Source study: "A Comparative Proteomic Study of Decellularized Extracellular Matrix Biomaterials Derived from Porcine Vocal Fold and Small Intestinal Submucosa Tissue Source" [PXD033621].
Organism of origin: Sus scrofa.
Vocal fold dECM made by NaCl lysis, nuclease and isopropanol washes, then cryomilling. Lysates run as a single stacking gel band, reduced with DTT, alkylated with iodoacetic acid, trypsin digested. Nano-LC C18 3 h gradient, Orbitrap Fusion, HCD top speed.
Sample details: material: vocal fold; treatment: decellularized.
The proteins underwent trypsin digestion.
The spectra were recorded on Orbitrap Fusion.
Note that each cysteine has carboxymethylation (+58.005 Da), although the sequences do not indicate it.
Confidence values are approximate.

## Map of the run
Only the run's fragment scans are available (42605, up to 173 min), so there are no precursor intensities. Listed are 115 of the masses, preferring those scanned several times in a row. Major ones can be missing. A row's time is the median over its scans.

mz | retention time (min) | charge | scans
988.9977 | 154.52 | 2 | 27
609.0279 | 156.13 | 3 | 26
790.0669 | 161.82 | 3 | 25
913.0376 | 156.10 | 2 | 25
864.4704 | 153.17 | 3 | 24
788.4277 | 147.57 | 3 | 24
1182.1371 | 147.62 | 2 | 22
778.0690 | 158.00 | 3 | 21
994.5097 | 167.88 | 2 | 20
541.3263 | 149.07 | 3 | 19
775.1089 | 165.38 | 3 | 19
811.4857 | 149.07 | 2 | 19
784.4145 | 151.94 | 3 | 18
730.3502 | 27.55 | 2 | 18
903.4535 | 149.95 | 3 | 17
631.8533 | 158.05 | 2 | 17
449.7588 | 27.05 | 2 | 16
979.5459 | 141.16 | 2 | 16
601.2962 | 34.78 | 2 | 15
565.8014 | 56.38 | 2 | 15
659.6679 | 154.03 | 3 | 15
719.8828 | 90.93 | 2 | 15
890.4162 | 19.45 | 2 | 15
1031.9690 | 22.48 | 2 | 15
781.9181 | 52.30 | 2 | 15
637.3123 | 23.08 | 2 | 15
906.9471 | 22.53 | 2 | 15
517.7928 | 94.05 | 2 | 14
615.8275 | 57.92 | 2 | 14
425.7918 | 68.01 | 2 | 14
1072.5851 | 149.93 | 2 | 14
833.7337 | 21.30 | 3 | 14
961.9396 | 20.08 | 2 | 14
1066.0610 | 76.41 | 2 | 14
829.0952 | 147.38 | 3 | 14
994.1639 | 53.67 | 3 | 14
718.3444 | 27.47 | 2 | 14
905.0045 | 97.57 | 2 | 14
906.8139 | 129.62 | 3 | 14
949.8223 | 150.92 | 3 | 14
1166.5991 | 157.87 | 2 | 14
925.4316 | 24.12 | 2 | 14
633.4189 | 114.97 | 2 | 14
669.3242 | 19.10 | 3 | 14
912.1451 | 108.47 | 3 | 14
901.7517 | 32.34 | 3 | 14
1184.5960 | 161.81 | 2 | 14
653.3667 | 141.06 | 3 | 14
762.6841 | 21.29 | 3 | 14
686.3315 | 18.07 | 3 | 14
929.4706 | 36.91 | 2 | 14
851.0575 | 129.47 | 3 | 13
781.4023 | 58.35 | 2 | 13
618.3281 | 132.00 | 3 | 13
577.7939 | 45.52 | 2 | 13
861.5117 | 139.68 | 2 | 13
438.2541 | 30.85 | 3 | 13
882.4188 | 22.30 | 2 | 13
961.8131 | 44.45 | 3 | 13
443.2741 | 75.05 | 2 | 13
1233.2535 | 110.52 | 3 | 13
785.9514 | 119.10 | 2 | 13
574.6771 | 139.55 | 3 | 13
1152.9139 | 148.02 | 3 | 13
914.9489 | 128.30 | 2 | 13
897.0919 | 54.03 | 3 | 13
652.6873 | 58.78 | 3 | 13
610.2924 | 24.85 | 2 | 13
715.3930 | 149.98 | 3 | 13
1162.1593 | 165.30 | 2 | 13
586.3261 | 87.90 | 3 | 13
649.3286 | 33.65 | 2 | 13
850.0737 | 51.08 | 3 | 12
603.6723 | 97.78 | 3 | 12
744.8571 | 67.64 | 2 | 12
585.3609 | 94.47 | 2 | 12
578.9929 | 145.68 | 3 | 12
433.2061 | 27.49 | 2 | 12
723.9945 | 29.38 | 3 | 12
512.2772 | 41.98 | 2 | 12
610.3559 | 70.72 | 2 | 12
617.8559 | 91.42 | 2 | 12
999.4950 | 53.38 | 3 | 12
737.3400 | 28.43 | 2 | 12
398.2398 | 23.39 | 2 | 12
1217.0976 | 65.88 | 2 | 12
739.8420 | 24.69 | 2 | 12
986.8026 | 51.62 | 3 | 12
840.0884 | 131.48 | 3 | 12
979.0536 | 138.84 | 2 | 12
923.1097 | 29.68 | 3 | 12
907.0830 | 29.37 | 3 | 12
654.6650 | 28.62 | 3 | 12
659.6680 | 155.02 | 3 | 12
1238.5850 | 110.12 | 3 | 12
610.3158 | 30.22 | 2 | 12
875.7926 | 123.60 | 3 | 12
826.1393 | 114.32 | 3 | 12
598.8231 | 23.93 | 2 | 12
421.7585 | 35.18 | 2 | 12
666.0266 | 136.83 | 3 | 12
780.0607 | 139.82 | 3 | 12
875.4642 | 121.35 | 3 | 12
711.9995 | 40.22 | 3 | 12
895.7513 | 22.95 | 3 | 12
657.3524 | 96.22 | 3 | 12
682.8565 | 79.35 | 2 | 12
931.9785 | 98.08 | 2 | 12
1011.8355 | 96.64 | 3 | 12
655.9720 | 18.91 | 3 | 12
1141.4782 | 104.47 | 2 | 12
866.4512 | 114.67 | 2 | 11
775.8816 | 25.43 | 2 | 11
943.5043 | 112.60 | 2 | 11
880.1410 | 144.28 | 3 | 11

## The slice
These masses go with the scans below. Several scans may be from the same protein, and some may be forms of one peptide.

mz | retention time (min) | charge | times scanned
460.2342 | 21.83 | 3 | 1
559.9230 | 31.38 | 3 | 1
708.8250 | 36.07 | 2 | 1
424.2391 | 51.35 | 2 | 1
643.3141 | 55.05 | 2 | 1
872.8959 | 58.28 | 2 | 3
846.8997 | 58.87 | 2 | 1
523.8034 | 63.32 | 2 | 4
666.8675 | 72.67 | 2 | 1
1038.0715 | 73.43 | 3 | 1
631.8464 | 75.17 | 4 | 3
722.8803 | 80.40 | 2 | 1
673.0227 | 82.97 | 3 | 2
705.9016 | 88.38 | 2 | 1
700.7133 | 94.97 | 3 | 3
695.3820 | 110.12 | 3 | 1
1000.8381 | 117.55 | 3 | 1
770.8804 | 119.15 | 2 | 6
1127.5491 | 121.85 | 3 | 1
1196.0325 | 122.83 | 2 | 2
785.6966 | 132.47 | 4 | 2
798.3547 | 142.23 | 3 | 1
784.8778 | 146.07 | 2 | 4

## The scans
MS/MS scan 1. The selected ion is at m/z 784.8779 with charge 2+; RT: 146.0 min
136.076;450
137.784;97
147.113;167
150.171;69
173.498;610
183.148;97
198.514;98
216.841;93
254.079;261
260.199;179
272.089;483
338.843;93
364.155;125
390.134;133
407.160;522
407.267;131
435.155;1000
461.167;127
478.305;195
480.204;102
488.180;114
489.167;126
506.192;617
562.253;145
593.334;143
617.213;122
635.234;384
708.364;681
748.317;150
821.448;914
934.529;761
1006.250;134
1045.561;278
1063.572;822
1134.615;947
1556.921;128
Explained peaks: 147.113 y1, 260.199 y2, 407.267 y3, 478.305 y4, 593.334 y5, 708.364 y6, 821.448 y7, 934.529 y8, 1063.572 y9, 1134.615 y10, 272.089 b2, 435.155 b3, 506.192 b4, 635.234 b5, 748.317 b6, 1045.561 y9-18, 254.079 b2-18, 488.180 b4-18, 489.167 b4-17, 407.160 a3, 364.155 internal YAE, 136.076 imm Y
ID: [Formyl]-ENYAELLDDAFLK
Confidence in the match: good

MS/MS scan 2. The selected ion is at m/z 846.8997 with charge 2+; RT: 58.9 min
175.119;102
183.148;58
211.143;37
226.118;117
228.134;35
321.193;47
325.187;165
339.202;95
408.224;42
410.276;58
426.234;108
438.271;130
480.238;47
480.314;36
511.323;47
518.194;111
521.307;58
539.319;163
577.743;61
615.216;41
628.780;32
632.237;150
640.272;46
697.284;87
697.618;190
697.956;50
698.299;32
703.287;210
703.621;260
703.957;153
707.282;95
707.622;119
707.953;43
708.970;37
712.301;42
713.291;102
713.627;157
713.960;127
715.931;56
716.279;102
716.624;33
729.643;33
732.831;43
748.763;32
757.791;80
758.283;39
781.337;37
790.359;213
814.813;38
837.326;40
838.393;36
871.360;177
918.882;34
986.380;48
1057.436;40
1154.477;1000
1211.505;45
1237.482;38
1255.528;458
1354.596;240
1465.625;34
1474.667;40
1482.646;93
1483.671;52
Explained peaks: 175.119 y1, 871.360 y7, 986.380 y8, 1057.436 y9, 1154.477 y10, 577.743 y10^2, 1255.528 y11, 1354.596 y12, 1482.646 y13, 790.359 y14^2, 211.143 b2, 339.202 b3, 438.271 b4, 539.319 b5, 1465.625 y13-17, 732.831 y13-18^2, 321.193 b3-18, 521.307 b5-18, 183.148 a2, 410.276 a4, 511.323 a5, 838.393 prec-17^2, 226.118 internal PQ, 228.134 internal QV, 325.187 internal PQV, 426.234 internal PQVT
ID: LPQVTPADSGEYVCR
Confidence in the match: firm

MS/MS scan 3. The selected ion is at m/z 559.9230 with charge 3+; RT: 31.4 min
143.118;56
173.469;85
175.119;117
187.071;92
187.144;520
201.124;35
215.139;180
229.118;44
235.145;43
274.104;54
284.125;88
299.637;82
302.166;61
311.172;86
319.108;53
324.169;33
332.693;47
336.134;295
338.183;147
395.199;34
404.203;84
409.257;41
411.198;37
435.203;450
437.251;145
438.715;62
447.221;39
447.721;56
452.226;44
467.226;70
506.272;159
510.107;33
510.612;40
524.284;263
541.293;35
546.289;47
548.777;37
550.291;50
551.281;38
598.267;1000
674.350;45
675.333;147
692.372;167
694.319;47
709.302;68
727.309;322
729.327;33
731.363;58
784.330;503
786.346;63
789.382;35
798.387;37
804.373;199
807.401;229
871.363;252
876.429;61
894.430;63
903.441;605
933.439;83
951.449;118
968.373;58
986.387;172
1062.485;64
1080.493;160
Explained peaks: 175.119 y1, 336.134 y2, 435.203 y3, 598.267 y4, 299.637 y4^2, 727.309 y5, 784.330 y6, 871.363 y7, 986.387 y8, 201.124 b2, 338.183 b3, 437.251 b4, 524.284 b5, 311.172 b6^2, 692.372 b7, 807.401 b8, 404.203 b8^2, 894.430 b9, 447.721 b9^2, 951.449 b10, 1080.493 b11, 319.108 y2-17, 709.302 y5-18, 968.373 y8-18, 506.272 b5-18, 302.166 b6-18^2, 789.382 b8-18, 395.199 b8-18^2, 876.429 b9-18, 438.715 b9-18^2, 933.439 b10-18, 467.226 b10-18^2, 1062.485 b11-18, 409.257 a4, 187.071 internal AD, 274.104 internal ADS, 284.125 internal PAD, 324.169 internal SHV, 411.198 internal SHVS
ID: LSHVSPADSGEYVCR
Confidence in the match: firm

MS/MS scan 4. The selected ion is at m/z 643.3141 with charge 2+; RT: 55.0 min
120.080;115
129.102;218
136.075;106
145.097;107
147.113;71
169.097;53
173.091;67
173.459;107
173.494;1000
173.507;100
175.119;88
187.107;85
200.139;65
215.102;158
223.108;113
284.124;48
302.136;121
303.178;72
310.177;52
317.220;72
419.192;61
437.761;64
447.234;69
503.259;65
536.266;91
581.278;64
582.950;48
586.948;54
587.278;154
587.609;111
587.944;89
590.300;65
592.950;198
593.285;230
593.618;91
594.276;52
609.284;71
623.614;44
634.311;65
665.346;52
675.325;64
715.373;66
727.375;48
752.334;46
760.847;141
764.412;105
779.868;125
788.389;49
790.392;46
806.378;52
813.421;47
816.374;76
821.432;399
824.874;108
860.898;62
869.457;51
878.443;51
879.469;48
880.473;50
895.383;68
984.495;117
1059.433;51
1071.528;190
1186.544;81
Explained peaks: 147.113 y1, 310.177 y2, 447.234 y3, 764.412 y6, 821.432 y7, 984.495 y8, 1071.528 y9, 536.266 y9^2, 1186.544 y10, 215.102 b2, 302.136 b3, 129.102 y1-18, 284.124 b3-18, 187.107 a2, 634.311 prec-18^2, 120.080 imm F, 136.075 imm Y
ID: VDSYGGFLHYK
Confidence in the match: firm

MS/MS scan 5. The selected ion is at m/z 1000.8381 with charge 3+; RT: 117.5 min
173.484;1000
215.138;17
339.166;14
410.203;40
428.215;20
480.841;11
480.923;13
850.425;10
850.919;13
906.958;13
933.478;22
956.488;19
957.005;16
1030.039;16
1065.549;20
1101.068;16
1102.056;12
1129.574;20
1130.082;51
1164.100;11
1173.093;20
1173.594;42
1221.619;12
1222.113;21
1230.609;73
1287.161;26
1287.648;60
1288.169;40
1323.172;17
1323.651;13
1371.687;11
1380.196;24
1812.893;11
Explained peaks: 933.478 y9, 1371.687 y13, 850.425 y16^2, 1812.893 y17, 906.958 y17^2, 956.488 y18^2, 1030.039 y19^2, 1065.549 y20^2, 1101.068 y21^2, 1129.574 y22^2, 1173.093 y23^2, 1230.609 y24^2, 1287.161 y25^2, 428.215 b5, 1164.100 y23-18^2, 1221.619 y24-18^2, 1222.113 y24-17^2, 339.166 b4-18, 410.203 b5-18, 215.138 a2, 1130.082 y22^2+i, 1173.594 y23^2+i
ID: ELGGAIDSGAAFVLEQATSHISNSTQAAVR
Confidence in the match: good

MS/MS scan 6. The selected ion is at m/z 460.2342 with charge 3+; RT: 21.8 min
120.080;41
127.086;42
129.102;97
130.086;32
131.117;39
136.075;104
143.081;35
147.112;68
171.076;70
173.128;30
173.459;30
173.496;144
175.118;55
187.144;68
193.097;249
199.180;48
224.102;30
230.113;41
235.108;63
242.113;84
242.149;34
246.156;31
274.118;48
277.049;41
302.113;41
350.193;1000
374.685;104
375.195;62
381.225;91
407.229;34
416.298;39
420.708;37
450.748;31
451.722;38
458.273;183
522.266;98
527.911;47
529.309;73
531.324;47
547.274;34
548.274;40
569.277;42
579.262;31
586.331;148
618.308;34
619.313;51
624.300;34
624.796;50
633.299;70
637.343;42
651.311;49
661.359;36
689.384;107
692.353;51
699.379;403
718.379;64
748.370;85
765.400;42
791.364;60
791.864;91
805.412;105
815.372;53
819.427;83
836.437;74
Explained peaks: 147.112 y1, 381.225 y3, 637.343 y5, 765.400 y6, 836.437 y7, 569.277 y9^2, 633.299 y10^2, 242.149 b2, 129.102 y1-18, 130.086 y1-17, 748.370 y6-17, 374.685 y6-17^2, 624.300 y10-18^2, 624.796 y10-17^2
ID: LQDWAQQQPHK
Confidence in the match: firm

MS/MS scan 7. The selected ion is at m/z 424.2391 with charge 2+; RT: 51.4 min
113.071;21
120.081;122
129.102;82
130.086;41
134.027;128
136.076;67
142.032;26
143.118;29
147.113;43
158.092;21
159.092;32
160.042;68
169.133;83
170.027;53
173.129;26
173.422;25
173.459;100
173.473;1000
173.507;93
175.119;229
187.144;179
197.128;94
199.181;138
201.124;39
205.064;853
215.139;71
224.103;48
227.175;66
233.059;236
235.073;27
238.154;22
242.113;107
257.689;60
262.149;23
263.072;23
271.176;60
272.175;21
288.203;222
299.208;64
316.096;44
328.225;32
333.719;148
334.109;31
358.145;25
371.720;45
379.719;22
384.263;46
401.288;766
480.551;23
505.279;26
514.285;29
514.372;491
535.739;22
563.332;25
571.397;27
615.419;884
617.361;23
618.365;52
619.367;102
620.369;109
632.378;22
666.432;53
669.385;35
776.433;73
Explained peaks: 175.119 y1, 288.203 y2, 401.288 y3, 514.372 y4, 257.689 y4^2, 615.419 y5, 776.433 y6, 233.059 b2, 334.109 b3, 158.092 y1-17, 271.176 y2-17, 384.263 y3-17, 299.208 y5-18^2, 379.719 y6-18^2, 316.096 b3-18, 205.064 a2, 187.144 internal TI-28, 197.128 internal TI-18, 199.181 internal IL-28, 215.139 internal TI, 227.175 internal IL, 235.073 internal CT-28, 263.072 internal CT, 328.225 internal TIL
ID: ACTILLR
Confidence in the match: firm

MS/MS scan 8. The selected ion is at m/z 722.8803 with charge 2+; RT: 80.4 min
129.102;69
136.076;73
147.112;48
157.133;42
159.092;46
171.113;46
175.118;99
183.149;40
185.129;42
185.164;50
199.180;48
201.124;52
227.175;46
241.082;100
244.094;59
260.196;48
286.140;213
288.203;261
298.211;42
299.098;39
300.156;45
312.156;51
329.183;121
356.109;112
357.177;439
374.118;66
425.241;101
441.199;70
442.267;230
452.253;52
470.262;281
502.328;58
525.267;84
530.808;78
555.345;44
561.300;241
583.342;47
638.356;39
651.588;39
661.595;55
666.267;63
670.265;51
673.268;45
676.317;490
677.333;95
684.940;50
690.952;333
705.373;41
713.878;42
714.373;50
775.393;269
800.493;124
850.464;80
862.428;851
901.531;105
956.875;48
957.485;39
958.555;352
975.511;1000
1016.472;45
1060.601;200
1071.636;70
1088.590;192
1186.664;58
Explained peaks: 147.112 y1, 260.196 y2, 901.531 y9, 958.555 y10, 1071.636 y11, 1186.664 y12, 374.118 b3, 129.102 y1-18, 442.267 y9-18^2, 241.082 b2-18, 356.109 b3-18, 713.878 prec-18^2, 714.373 prec-18^2+i
ID: EEDIGTGAGLLEIK
Confidence in the match: firm

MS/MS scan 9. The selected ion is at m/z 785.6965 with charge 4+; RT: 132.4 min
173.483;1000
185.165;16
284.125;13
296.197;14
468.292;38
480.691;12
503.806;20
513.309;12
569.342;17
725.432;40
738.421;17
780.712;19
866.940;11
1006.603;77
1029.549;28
Explained peaks: 468.292 y4, 569.342 y5, 725.432 y7, 1006.603 y10, 503.806 y10^2, 738.421 y15^2, 513.309 b6, 185.165 a2
ID: IVGGSVPLEASVLVTIEPADSVPALGVTPPVR
Confidence in the match: tentative

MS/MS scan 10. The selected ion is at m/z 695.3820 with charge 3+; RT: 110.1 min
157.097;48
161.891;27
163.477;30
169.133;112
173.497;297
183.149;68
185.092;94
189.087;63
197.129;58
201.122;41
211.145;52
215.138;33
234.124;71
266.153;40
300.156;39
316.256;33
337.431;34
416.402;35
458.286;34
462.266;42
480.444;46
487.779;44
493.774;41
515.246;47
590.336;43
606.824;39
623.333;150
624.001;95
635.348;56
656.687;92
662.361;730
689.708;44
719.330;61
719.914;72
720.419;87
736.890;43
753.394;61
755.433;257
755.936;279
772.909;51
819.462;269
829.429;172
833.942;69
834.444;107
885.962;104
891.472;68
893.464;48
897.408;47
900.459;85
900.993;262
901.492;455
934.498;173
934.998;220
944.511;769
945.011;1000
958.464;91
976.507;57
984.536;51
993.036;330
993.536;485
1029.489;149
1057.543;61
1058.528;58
Explained peaks: 462.266 y4, 753.394 y6, 900.459 y7, 606.824 y10^2, 719.914 y12^2, 755.433 y13^2, 819.462 y14^2, 900.993 y15^2, 944.511 y16^2, 993.036 y17^2, 662.361 y17^3, 197.129 b2, 266.153 b3-18, 169.133 a2, 689.708 prec-17^3, 720.419 y12^2+i, 755.936 y13^2+i, 901.492 y15^2+i, 945.011 y16^2+i, 993.536 y17^2+i
ID: VPSYQALLRGVFYQTVSR
Confidence in the match: firm

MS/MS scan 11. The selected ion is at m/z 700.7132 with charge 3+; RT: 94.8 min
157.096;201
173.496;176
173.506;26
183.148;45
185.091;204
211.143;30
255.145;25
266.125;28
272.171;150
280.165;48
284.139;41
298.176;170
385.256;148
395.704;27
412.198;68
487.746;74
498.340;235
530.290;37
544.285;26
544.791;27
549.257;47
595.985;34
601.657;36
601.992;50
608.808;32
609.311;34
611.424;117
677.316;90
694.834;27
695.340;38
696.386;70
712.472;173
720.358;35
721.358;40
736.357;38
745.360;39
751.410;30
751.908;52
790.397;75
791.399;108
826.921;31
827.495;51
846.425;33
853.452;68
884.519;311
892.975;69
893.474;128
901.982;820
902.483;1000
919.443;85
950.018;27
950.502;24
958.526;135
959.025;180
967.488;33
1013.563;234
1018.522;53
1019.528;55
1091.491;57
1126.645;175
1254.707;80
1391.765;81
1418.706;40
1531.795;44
Explained peaks: 272.171 y2, 385.256 y3, 498.340 y4, 611.424 y5, 712.472 y6, 827.495 y7, 884.519 y8, 1013.563 y9, 1126.645 y10, 1254.707 y11, 1391.765 y12, 696.386 y12^2, 853.452 y14^2, 901.982 y15^2, 601.657 y15^3, 958.526 y16^2, 185.091 b2, 298.176 b3, 846.425 b7, 487.746 b8^2, 544.285 b9^2, 608.808 b10^2, 694.834 b12^2, 745.360 b13^2, 255.145 y2-17, 751.410 y13-18^2, 751.908 y13-17^2, 892.975 y15-18^2, 893.474 y15-17^2, 950.018 y16-17^2, 280.165 b3-18, 736.357 b13-18^2, 157.096 a2, 183.148 internal PL-28, 211.143 internal PL, 266.125 internal QH, 284.139 internal PW, 412.198 internal PWQ, 549.257 internal PWQH, 677.316 internal PWQHQ, 790.397 internal PWQHQL, 544.791 b9^2+i, 601.992 y15^3+i, 609.311 b10^2+i, 695.340 b12^2+i, 902.483 y15^2+i, 959.025 y16^2+i
ID: SPLPWQHQLEGDTLIIPR
Confidence in the match: firm
Likely interfering peptide: LNKDDPIGNINLAMEIAEK [z=3] - 720.358 y6, 791.399 y7, 967.488 b9, 1018.522 y9

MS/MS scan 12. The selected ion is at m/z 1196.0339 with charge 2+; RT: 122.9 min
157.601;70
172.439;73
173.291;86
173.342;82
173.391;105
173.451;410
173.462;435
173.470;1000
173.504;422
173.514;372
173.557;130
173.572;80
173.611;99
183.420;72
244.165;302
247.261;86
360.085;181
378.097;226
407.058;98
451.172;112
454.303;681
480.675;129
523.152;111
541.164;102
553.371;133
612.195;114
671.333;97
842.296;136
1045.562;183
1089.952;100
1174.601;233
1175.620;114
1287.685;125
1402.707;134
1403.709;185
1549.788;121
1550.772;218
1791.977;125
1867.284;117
Explained peaks: 244.165 y2, 454.303 y4, 553.371 y5, 1045.562 y9, 1174.601 y10, 1287.685 y11, 1402.707 y12, 1549.788 y13, 378.097 b3, 541.164 b4, 612.195 b5, 842.296 b7, 360.085 b3-18, 523.152 b4-18, 1403.709 y12+i
ID: CDTYATEFDLEAEEYVPLPK
Confidence in the match: firm

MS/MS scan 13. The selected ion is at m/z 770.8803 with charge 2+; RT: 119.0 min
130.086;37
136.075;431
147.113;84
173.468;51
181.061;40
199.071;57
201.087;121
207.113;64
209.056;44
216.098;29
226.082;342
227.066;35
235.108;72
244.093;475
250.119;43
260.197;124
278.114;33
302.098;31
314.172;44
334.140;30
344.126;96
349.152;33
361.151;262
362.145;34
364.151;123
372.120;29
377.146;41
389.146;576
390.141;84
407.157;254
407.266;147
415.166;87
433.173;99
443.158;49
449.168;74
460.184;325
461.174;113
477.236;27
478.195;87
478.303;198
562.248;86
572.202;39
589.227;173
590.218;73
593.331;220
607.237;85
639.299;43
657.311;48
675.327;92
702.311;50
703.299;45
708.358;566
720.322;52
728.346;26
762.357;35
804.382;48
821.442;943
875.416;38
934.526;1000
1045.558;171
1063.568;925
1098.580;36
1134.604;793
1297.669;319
Against scan 1, this peptide measures about 28.00 Da lighter. The peaks in common include that scan's y3, y4, y5, y6, y7, y8, y9 and y10. Moved by the same mass: scan 1's b2 to 244.093, b3 to 407.157, b4 to 478.195, b5 to 607.237, b6 to 720.322.
Explained peaks: 147.113 y1, 260.197 y2, 407.266 y3, 478.303 y4, 593.331 y5, 708.358 y6, 821.442 y7, 934.526 y8, 1063.568 y9, 1134.604 y10, 1297.669 y11, 244.093 b2, 407.157 b3, 478.195 b4, 607.237 b5, 720.322 b6, 130.086 y1-17, 1045.558 y9-18, 226.082 b2-18, 227.066 b2-17, 389.146 b3-18, 460.184 b4-18, 589.227 b5-18, 702.311 b6-18, 703.299 b6-17, 216.098 a2, 201.087 internal AE, 207.113 internal YA-28, 235.108 internal YA, 250.119 internal NY-28, 278.114 internal NY, 302.098 internal DDA, 314.172 internal AEL, 334.140 internal DAF, 349.152 internal NYA, 364.151 internal YAE, 449.168 internal DDAF, 477.236 internal YAEL, 136.075 imm Y
ID: ENYAELLDDAFLK
Confidence in the match: firm

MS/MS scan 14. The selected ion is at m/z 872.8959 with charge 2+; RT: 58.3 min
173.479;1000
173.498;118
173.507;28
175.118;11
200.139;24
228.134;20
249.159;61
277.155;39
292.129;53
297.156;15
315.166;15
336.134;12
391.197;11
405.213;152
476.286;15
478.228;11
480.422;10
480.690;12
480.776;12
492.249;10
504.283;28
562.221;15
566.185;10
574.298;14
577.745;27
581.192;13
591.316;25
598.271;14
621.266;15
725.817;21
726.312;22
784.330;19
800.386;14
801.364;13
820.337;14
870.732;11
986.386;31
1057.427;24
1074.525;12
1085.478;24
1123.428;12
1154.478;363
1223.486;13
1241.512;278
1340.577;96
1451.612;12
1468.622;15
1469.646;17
Explained peaks: 175.118 y1, 336.134 y2, 598.271 y4, 784.330 y6, 986.386 y8, 1057.427 y9, 1154.478 y10, 577.745 y10^2, 1241.512 y11, 621.266 y11^2, 1340.577 y12, 1468.622 y13, 277.155 b2, 405.213 b3, 504.283 b4, 591.316 b5, 1223.486 y11-18, 1451.612 y13-17, 725.817 y13-18^2, 726.312 y13-17^2, 249.159 a2, 476.286 a4, 200.139 internal QV-28, 228.134 internal QV, 292.129 internal YQ, 297.156 internal QVS-18, 315.166 internal QVS, 391.197 internal YQV, 478.228 internal YQVS
ID: LYQVSPADSGEYVCR
Confidence in the match: firm

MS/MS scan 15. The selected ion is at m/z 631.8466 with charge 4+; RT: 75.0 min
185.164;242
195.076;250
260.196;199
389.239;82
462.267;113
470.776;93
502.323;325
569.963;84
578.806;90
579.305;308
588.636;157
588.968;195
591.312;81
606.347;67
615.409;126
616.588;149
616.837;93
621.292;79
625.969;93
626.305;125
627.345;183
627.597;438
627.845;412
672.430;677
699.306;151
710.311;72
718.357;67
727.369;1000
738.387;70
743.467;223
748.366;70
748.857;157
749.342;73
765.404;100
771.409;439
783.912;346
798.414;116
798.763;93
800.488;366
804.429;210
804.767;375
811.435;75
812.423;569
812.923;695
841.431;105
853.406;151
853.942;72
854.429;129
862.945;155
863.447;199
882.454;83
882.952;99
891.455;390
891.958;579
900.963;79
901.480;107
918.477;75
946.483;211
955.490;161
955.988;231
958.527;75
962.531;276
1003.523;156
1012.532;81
Explained peaks: 260.196 y2, 389.239 y3, 502.323 y4, 615.409 y5, 672.430 y6, 743.467 y7, 800.488 y8, 771.409 y21^3, 578.806 y21^4, 804.429 y22^3, 811.435 b7, 727.369 b12^2, 783.912 b13^2, 812.423 b14^2, 862.945 b15^2, 891.455 b16^2, 955.490 b18^2, 470.776 y10-18^2, 718.357 b12-18^2, 853.942 b15-18^2, 854.429 b15-17^2, 882.454 b16-18^2, 946.483 b18-18^2, 1003.523 b19-17^2, 185.164 a2, 627.345 prec-18^4, 627.597 prec-18^4+i, 627.845 prec-18^4+2i, 804.767 y22^3+i, 812.923 b14^2+i, 863.447 b15^2+i, 882.952 b16-18^2+i, 891.958 b16^2+i, 955.988 b18^2+i
ID: IVSRPEELREEDIGTGAGLLEIK
Confidence in the match: firm

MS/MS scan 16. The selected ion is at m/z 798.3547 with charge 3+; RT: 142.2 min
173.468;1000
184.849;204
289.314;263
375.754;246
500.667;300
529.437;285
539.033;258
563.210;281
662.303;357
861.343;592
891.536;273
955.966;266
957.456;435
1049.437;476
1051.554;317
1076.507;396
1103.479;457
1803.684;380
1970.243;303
Explained peaks: 861.343 y6, 1103.479 y8, 662.303 b5, 1049.437 b8
ID: YQQELEEEIQELYENFCK
Confidence in the match: tentative

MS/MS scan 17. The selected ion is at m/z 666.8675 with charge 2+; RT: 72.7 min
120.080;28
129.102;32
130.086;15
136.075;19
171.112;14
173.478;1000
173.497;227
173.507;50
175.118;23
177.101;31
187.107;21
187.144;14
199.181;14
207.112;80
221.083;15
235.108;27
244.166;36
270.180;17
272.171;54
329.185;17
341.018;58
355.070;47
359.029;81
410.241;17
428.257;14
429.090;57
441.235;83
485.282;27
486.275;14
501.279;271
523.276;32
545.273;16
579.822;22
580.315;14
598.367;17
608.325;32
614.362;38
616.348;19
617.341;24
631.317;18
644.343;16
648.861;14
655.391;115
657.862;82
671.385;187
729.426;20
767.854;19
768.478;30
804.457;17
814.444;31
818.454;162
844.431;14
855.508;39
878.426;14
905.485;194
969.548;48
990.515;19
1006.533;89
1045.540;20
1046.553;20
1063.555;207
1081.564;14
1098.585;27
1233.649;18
Explained peaks: 175.118 y1, 501.279 y4, 614.362 y5, 671.385 y6, 818.454 y7, 905.485 y8, 1006.533 y9, 1063.555 y10, 1233.649 y12, 270.180 b3, 1045.540 y10-18, 523.276 y10-18^2, 579.822 y11-18^2, 580.315 y11-17^2, 608.325 y12-18^2, 410.241 b5-18, 644.343 b7-18, 814.444 b9-18, 129.102 a2, 657.862 prec-18^2, 329.185 internal GIGT, 120.080 imm F, 1046.553 y10-18+i
ID: VGIGTSFGLPQTR
Confidence in the match: firm

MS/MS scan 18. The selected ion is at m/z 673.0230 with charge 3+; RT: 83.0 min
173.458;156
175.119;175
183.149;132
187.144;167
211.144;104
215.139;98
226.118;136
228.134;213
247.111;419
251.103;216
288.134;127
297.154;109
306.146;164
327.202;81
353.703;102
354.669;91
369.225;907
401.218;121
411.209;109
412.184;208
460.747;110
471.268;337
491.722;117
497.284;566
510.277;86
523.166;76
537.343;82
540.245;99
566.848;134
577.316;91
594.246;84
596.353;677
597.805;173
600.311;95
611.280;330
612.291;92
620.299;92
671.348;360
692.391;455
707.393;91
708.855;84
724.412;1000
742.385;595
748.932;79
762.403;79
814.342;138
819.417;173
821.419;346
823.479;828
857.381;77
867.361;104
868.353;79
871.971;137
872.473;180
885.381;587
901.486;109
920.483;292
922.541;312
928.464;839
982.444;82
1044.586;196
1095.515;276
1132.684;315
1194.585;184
Explained peaks: 175.119 y1, 369.225 y3, 497.284 y4, 596.353 y5, 724.412 y6, 823.479 y7, 922.541 y8, 1132.684 y10, 566.848 y10^2, 814.342 b7, 885.381 b8, 1095.515 b10, 1194.585 b11, 867.361 b8-18, 868.353 b8-17, 247.111 a2, 857.381 a8, 183.149 internal LP-28, 211.144 internal LP, 226.118 internal PQ, 228.134 internal VQ, 297.154 internal PQA, 327.202 internal VVQ, 412.184 internal PQAD, 537.343 internal PLVVQ, 540.245 internal PQADQ, 611.280 internal PQADQA
ID: CLPQADQAPLVVQVQPPR
Confidence in the match: firm

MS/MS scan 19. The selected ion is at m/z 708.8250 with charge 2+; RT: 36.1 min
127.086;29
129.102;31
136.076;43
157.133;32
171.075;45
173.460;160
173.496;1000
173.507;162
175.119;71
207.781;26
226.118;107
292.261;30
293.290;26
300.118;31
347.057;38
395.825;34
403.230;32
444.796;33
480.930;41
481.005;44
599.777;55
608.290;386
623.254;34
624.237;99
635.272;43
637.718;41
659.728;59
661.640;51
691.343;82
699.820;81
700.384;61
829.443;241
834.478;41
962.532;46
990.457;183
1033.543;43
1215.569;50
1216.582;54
Explained peaks: 175.119 y1, 403.230 y3, 829.443 y7, 990.457 y8, 1215.569 y10, 608.290 y10^2, 599.777 y10-17^2, 699.820 prec-18^2, 1216.582 y10+i
ID: NSPQCPESIEVR
Confidence in the match: good

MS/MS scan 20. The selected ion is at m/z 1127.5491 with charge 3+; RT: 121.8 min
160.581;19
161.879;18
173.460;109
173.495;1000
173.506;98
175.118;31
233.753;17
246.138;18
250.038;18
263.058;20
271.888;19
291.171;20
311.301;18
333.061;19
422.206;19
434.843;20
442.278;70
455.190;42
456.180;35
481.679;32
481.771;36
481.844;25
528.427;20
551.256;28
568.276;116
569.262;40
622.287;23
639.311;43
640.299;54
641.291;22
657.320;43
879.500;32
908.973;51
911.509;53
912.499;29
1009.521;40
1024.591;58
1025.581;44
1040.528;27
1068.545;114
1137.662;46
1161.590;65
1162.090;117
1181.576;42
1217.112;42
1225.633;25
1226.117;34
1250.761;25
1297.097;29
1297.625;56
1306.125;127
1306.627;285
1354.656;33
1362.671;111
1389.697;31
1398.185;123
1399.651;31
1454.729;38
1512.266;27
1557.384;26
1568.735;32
Explained peaks: 175.118 y1, 442.278 y4, 911.509 y8, 1024.591 y9, 1250.761 y11, 1068.545 y19^2, 1161.590 y20^2, 1306.125 y22^2, 1362.671 y23^2, 1398.185 y24^2, 1454.729 y25^2, 657.320 b7, 1217.112 y21-17^2, 1297.625 y22-17^2, 455.190 b5-18, 456.180 b5-17, 568.276 b6-18, 569.262 b6-17, 639.311 b7-18, 640.299 b7-17, 1162.090 y20^2+i, 1306.627 y22^2+i
ID: ETGANLAICQWGFDDEANHLLLQNNLPAVR
Confidence in the match: good

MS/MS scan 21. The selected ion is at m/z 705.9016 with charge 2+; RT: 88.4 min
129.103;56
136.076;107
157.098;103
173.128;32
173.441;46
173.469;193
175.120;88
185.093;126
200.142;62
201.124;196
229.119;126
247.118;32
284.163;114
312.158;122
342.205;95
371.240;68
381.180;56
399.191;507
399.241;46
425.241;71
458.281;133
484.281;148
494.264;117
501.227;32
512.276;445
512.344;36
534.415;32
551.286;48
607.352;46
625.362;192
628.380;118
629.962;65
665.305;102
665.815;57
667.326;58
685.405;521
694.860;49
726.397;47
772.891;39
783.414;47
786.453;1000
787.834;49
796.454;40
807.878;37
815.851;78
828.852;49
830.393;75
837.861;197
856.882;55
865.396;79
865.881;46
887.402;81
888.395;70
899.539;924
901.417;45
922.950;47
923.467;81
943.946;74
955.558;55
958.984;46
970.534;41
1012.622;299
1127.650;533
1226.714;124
Explained peaks: 175.120 y1, 371.240 y3, 628.380 y6, 685.405 y7, 786.453 y8, 899.539 y9, 1012.622 y10, 1127.650 y11, 1226.714 y12, 185.093 b2, 284.163 b3, 399.191 b4, 512.276 b5, 625.362 b6, 381.180 b4-18, 494.264 b5-18, 607.352 b6-18, 157.098 a2, 484.281 a5, 173.128 internal IS-28, 201.124 internal IS, 229.119 internal DI, 312.158 internal PVD, 342.205 internal DII, 425.241 internal PVDI
ID: SPVDIITGGISPVR
Confidence in the match: firm

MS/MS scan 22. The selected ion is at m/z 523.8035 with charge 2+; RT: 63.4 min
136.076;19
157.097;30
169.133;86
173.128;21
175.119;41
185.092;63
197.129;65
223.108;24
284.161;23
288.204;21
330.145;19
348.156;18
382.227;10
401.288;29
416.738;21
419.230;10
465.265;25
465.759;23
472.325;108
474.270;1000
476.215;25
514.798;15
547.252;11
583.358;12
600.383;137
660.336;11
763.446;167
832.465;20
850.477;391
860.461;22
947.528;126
Against scan 10, this peptide measures about 1037.53 Da lighter. Shared peaks include that scan's b2. Moved by the same mass, divided by the ion's charge: scan 10's y15^2 to 382.227 (y6^2 here), y17^2 to 474.270 (y8^2 here).
Explained peaks: 175.119 y1, 288.204 y2, 401.288 y3, 472.325 y4, 600.383 y5, 763.446 y6, 382.227 y6^2, 850.477 y7, 947.528 y8, 474.270 y8^2, 197.129 b2, 284.161 b3, 583.358 y5-17, 832.465 y7-18, 416.738 y7-18^2, 465.265 y8-18^2, 465.759 y8-17^2, 169.133 a2, 514.798 prec-18^2, 157.097 internal PS-28, 185.092 internal PS, 330.145 internal PSY-18, 348.156 internal PSY, 476.215 internal PSYQ, 547.252 internal PSYQA, 660.336 internal PSYQAL, 136.076 imm Y
ID: VPSYQALLR
Confidence in the match: firm

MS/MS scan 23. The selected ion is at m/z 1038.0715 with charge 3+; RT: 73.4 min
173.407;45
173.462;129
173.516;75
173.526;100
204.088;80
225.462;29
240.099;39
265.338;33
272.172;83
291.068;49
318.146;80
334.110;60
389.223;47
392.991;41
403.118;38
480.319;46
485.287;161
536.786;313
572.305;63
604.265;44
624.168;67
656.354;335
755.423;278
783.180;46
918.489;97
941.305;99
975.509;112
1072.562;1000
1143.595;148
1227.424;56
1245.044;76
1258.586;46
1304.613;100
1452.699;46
Explained peaks: 485.287 y4, 656.354 y6, 755.423 y7, 918.489 y8, 975.509 y9, 1072.562 y10, 536.786 y10^2, 1143.595 y11, 572.305 y11^2, 1304.613 y12, 1245.044 y22^2, 334.110 b3, 624.168 b5, 941.305 b8, 1227.424 b11, 291.068 internal CE, 318.146 internal PGY
ID: CTACEPGYTGQYCEQCAPGYVGNPNVR
Confidence in the match: good

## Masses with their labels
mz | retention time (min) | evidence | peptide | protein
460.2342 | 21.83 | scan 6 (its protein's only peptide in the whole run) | LQDWAQQQPHK | GAMT (rests on one peptide)
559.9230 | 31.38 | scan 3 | LSHVSPADSGEYVCR | Basement membrane-specific heparan sulfate proteoglycan core protein (A0A481BCW8)
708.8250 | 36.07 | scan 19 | NSPQCPESIEVR | Lipopolysaccharide-responsive and beige-like anchor protein (A0A480QRP8)
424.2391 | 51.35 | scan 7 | ACTILLR | T-complex protein 1 subunit gamma (A0A480WDC3)
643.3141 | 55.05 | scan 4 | VDSYGGFLHYK | Basement membrane-specific heparan sulfate proteoglycan core protein (A0A481BCW8)
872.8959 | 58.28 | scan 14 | LYQVSPADSGEYVCR | Basement membrane-specific heparan sulfate proteoglycan core protein (A0A481BCW8)
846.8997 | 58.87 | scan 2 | LPQVTPADSGEYVCR | Basement membrane-specific heparan sulfate proteoglycan core protein (A0A481BCW8)
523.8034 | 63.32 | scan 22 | VPSYQALLR | Collagen alpha-1(VI) chain (A0A480QX91)
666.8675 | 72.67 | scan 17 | VGIGTSFGLPQTR | Lipopolysaccharide-responsive and beige-like anchor protein (A0A480QRP8)
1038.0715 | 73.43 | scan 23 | CTACEPGYTGQYCEQCAPGYVGNPNVR | Basement membrane-specific heparan sulfate proteoglycan core protein (A0A481BCW8)
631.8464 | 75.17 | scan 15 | IVSRPEELREEDIGTGAGLLEIK | T-complex protein 1 subunit gamma (A0A480WDC3)
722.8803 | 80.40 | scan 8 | EEDIGTGAGLLEIK | T-complex protein 1 subunit gamma (A0A480WDC3)
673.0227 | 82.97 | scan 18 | CLPQADQAPLVVQVQPPR | Basement membrane-specific heparan sulfate proteoglycan core protein (A0A481BCW8)
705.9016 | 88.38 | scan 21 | SPVDIITGGISPVR | Lipopolysaccharide-responsive and beige-like anchor protein (A0A480QRP8)
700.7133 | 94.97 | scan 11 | SPLPWQHQLEGDTLIIPR | Basement membrane-specific heparan sulfate proteoglycan core protein (A0A481BCW8)
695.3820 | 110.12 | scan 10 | VPSYQALLRGVFYQTVSR | Collagen alpha-1(VI) chain (A0A480QX91)
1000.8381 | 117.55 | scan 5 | ELGGAIDSGAAFVLEQATSHISNSTQAAVR | ATL3
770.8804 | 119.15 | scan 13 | ENYAELLDDAFLK | Collagen alpha-1(VI) chain (A0A480QX91)
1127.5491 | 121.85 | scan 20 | ETGANLAICQWGFDDEANHLLLQNNLPAVR | T-complex protein 1 subunit epsilon (A0A8D1CTH2)
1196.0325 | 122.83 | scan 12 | CDTYATEFDLEAEEYVPLPK | RUVBL1
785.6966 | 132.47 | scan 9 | IVGGSVPLEASVLVTIEPADSVPALGVTPPVR (uncertain) | Basement membrane-specific heparan sulfate proteoglycan core protein (A0A481BCW8), if the peptide is right
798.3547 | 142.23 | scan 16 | YQQELEEEIQELYENFCK (uncertain) | ATL3, if the peptide is right
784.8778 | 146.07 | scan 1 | [Formyl]-ENYAELLDDAFLK | Collagen alpha-1(VI) chain (A0A480QX91)

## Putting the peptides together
- Scans 1, 10, 13 and 22: 3 peptides of Collagen alpha-1(VI) chain (A0A480QX91). These scans cover residues 912-924 and 1127-1144 of its 1149 residues.
- Scans 2, 3, 4, 11, 14, 18 and 23: 7 peptides of Basement membrane-specific heparan sulfate proteoglycan core protein (A0A481BCW8). These scans cover residues 610-620, 1642-1668, 1672-1689, 2109-2123, 2407-2421, 2503-2517 and 3262-3279 of its 4403 residues. Scan 9 may belong here too.
- Scans 7, 8 and 15: 3 peptides of T-complex protein 1 subunit gamma (A0A480WDC3). These scans cover residues 331-353 and 371-377 of its 534 residues.
- Scans 17, 19 and 21: 3 peptides of Lipopolysaccharide-responsive and beige-like anchor protein (A0A480QRP8). These scans cover residues 828-839, 1489-1502 and 2175-2187 of its 2860 residues.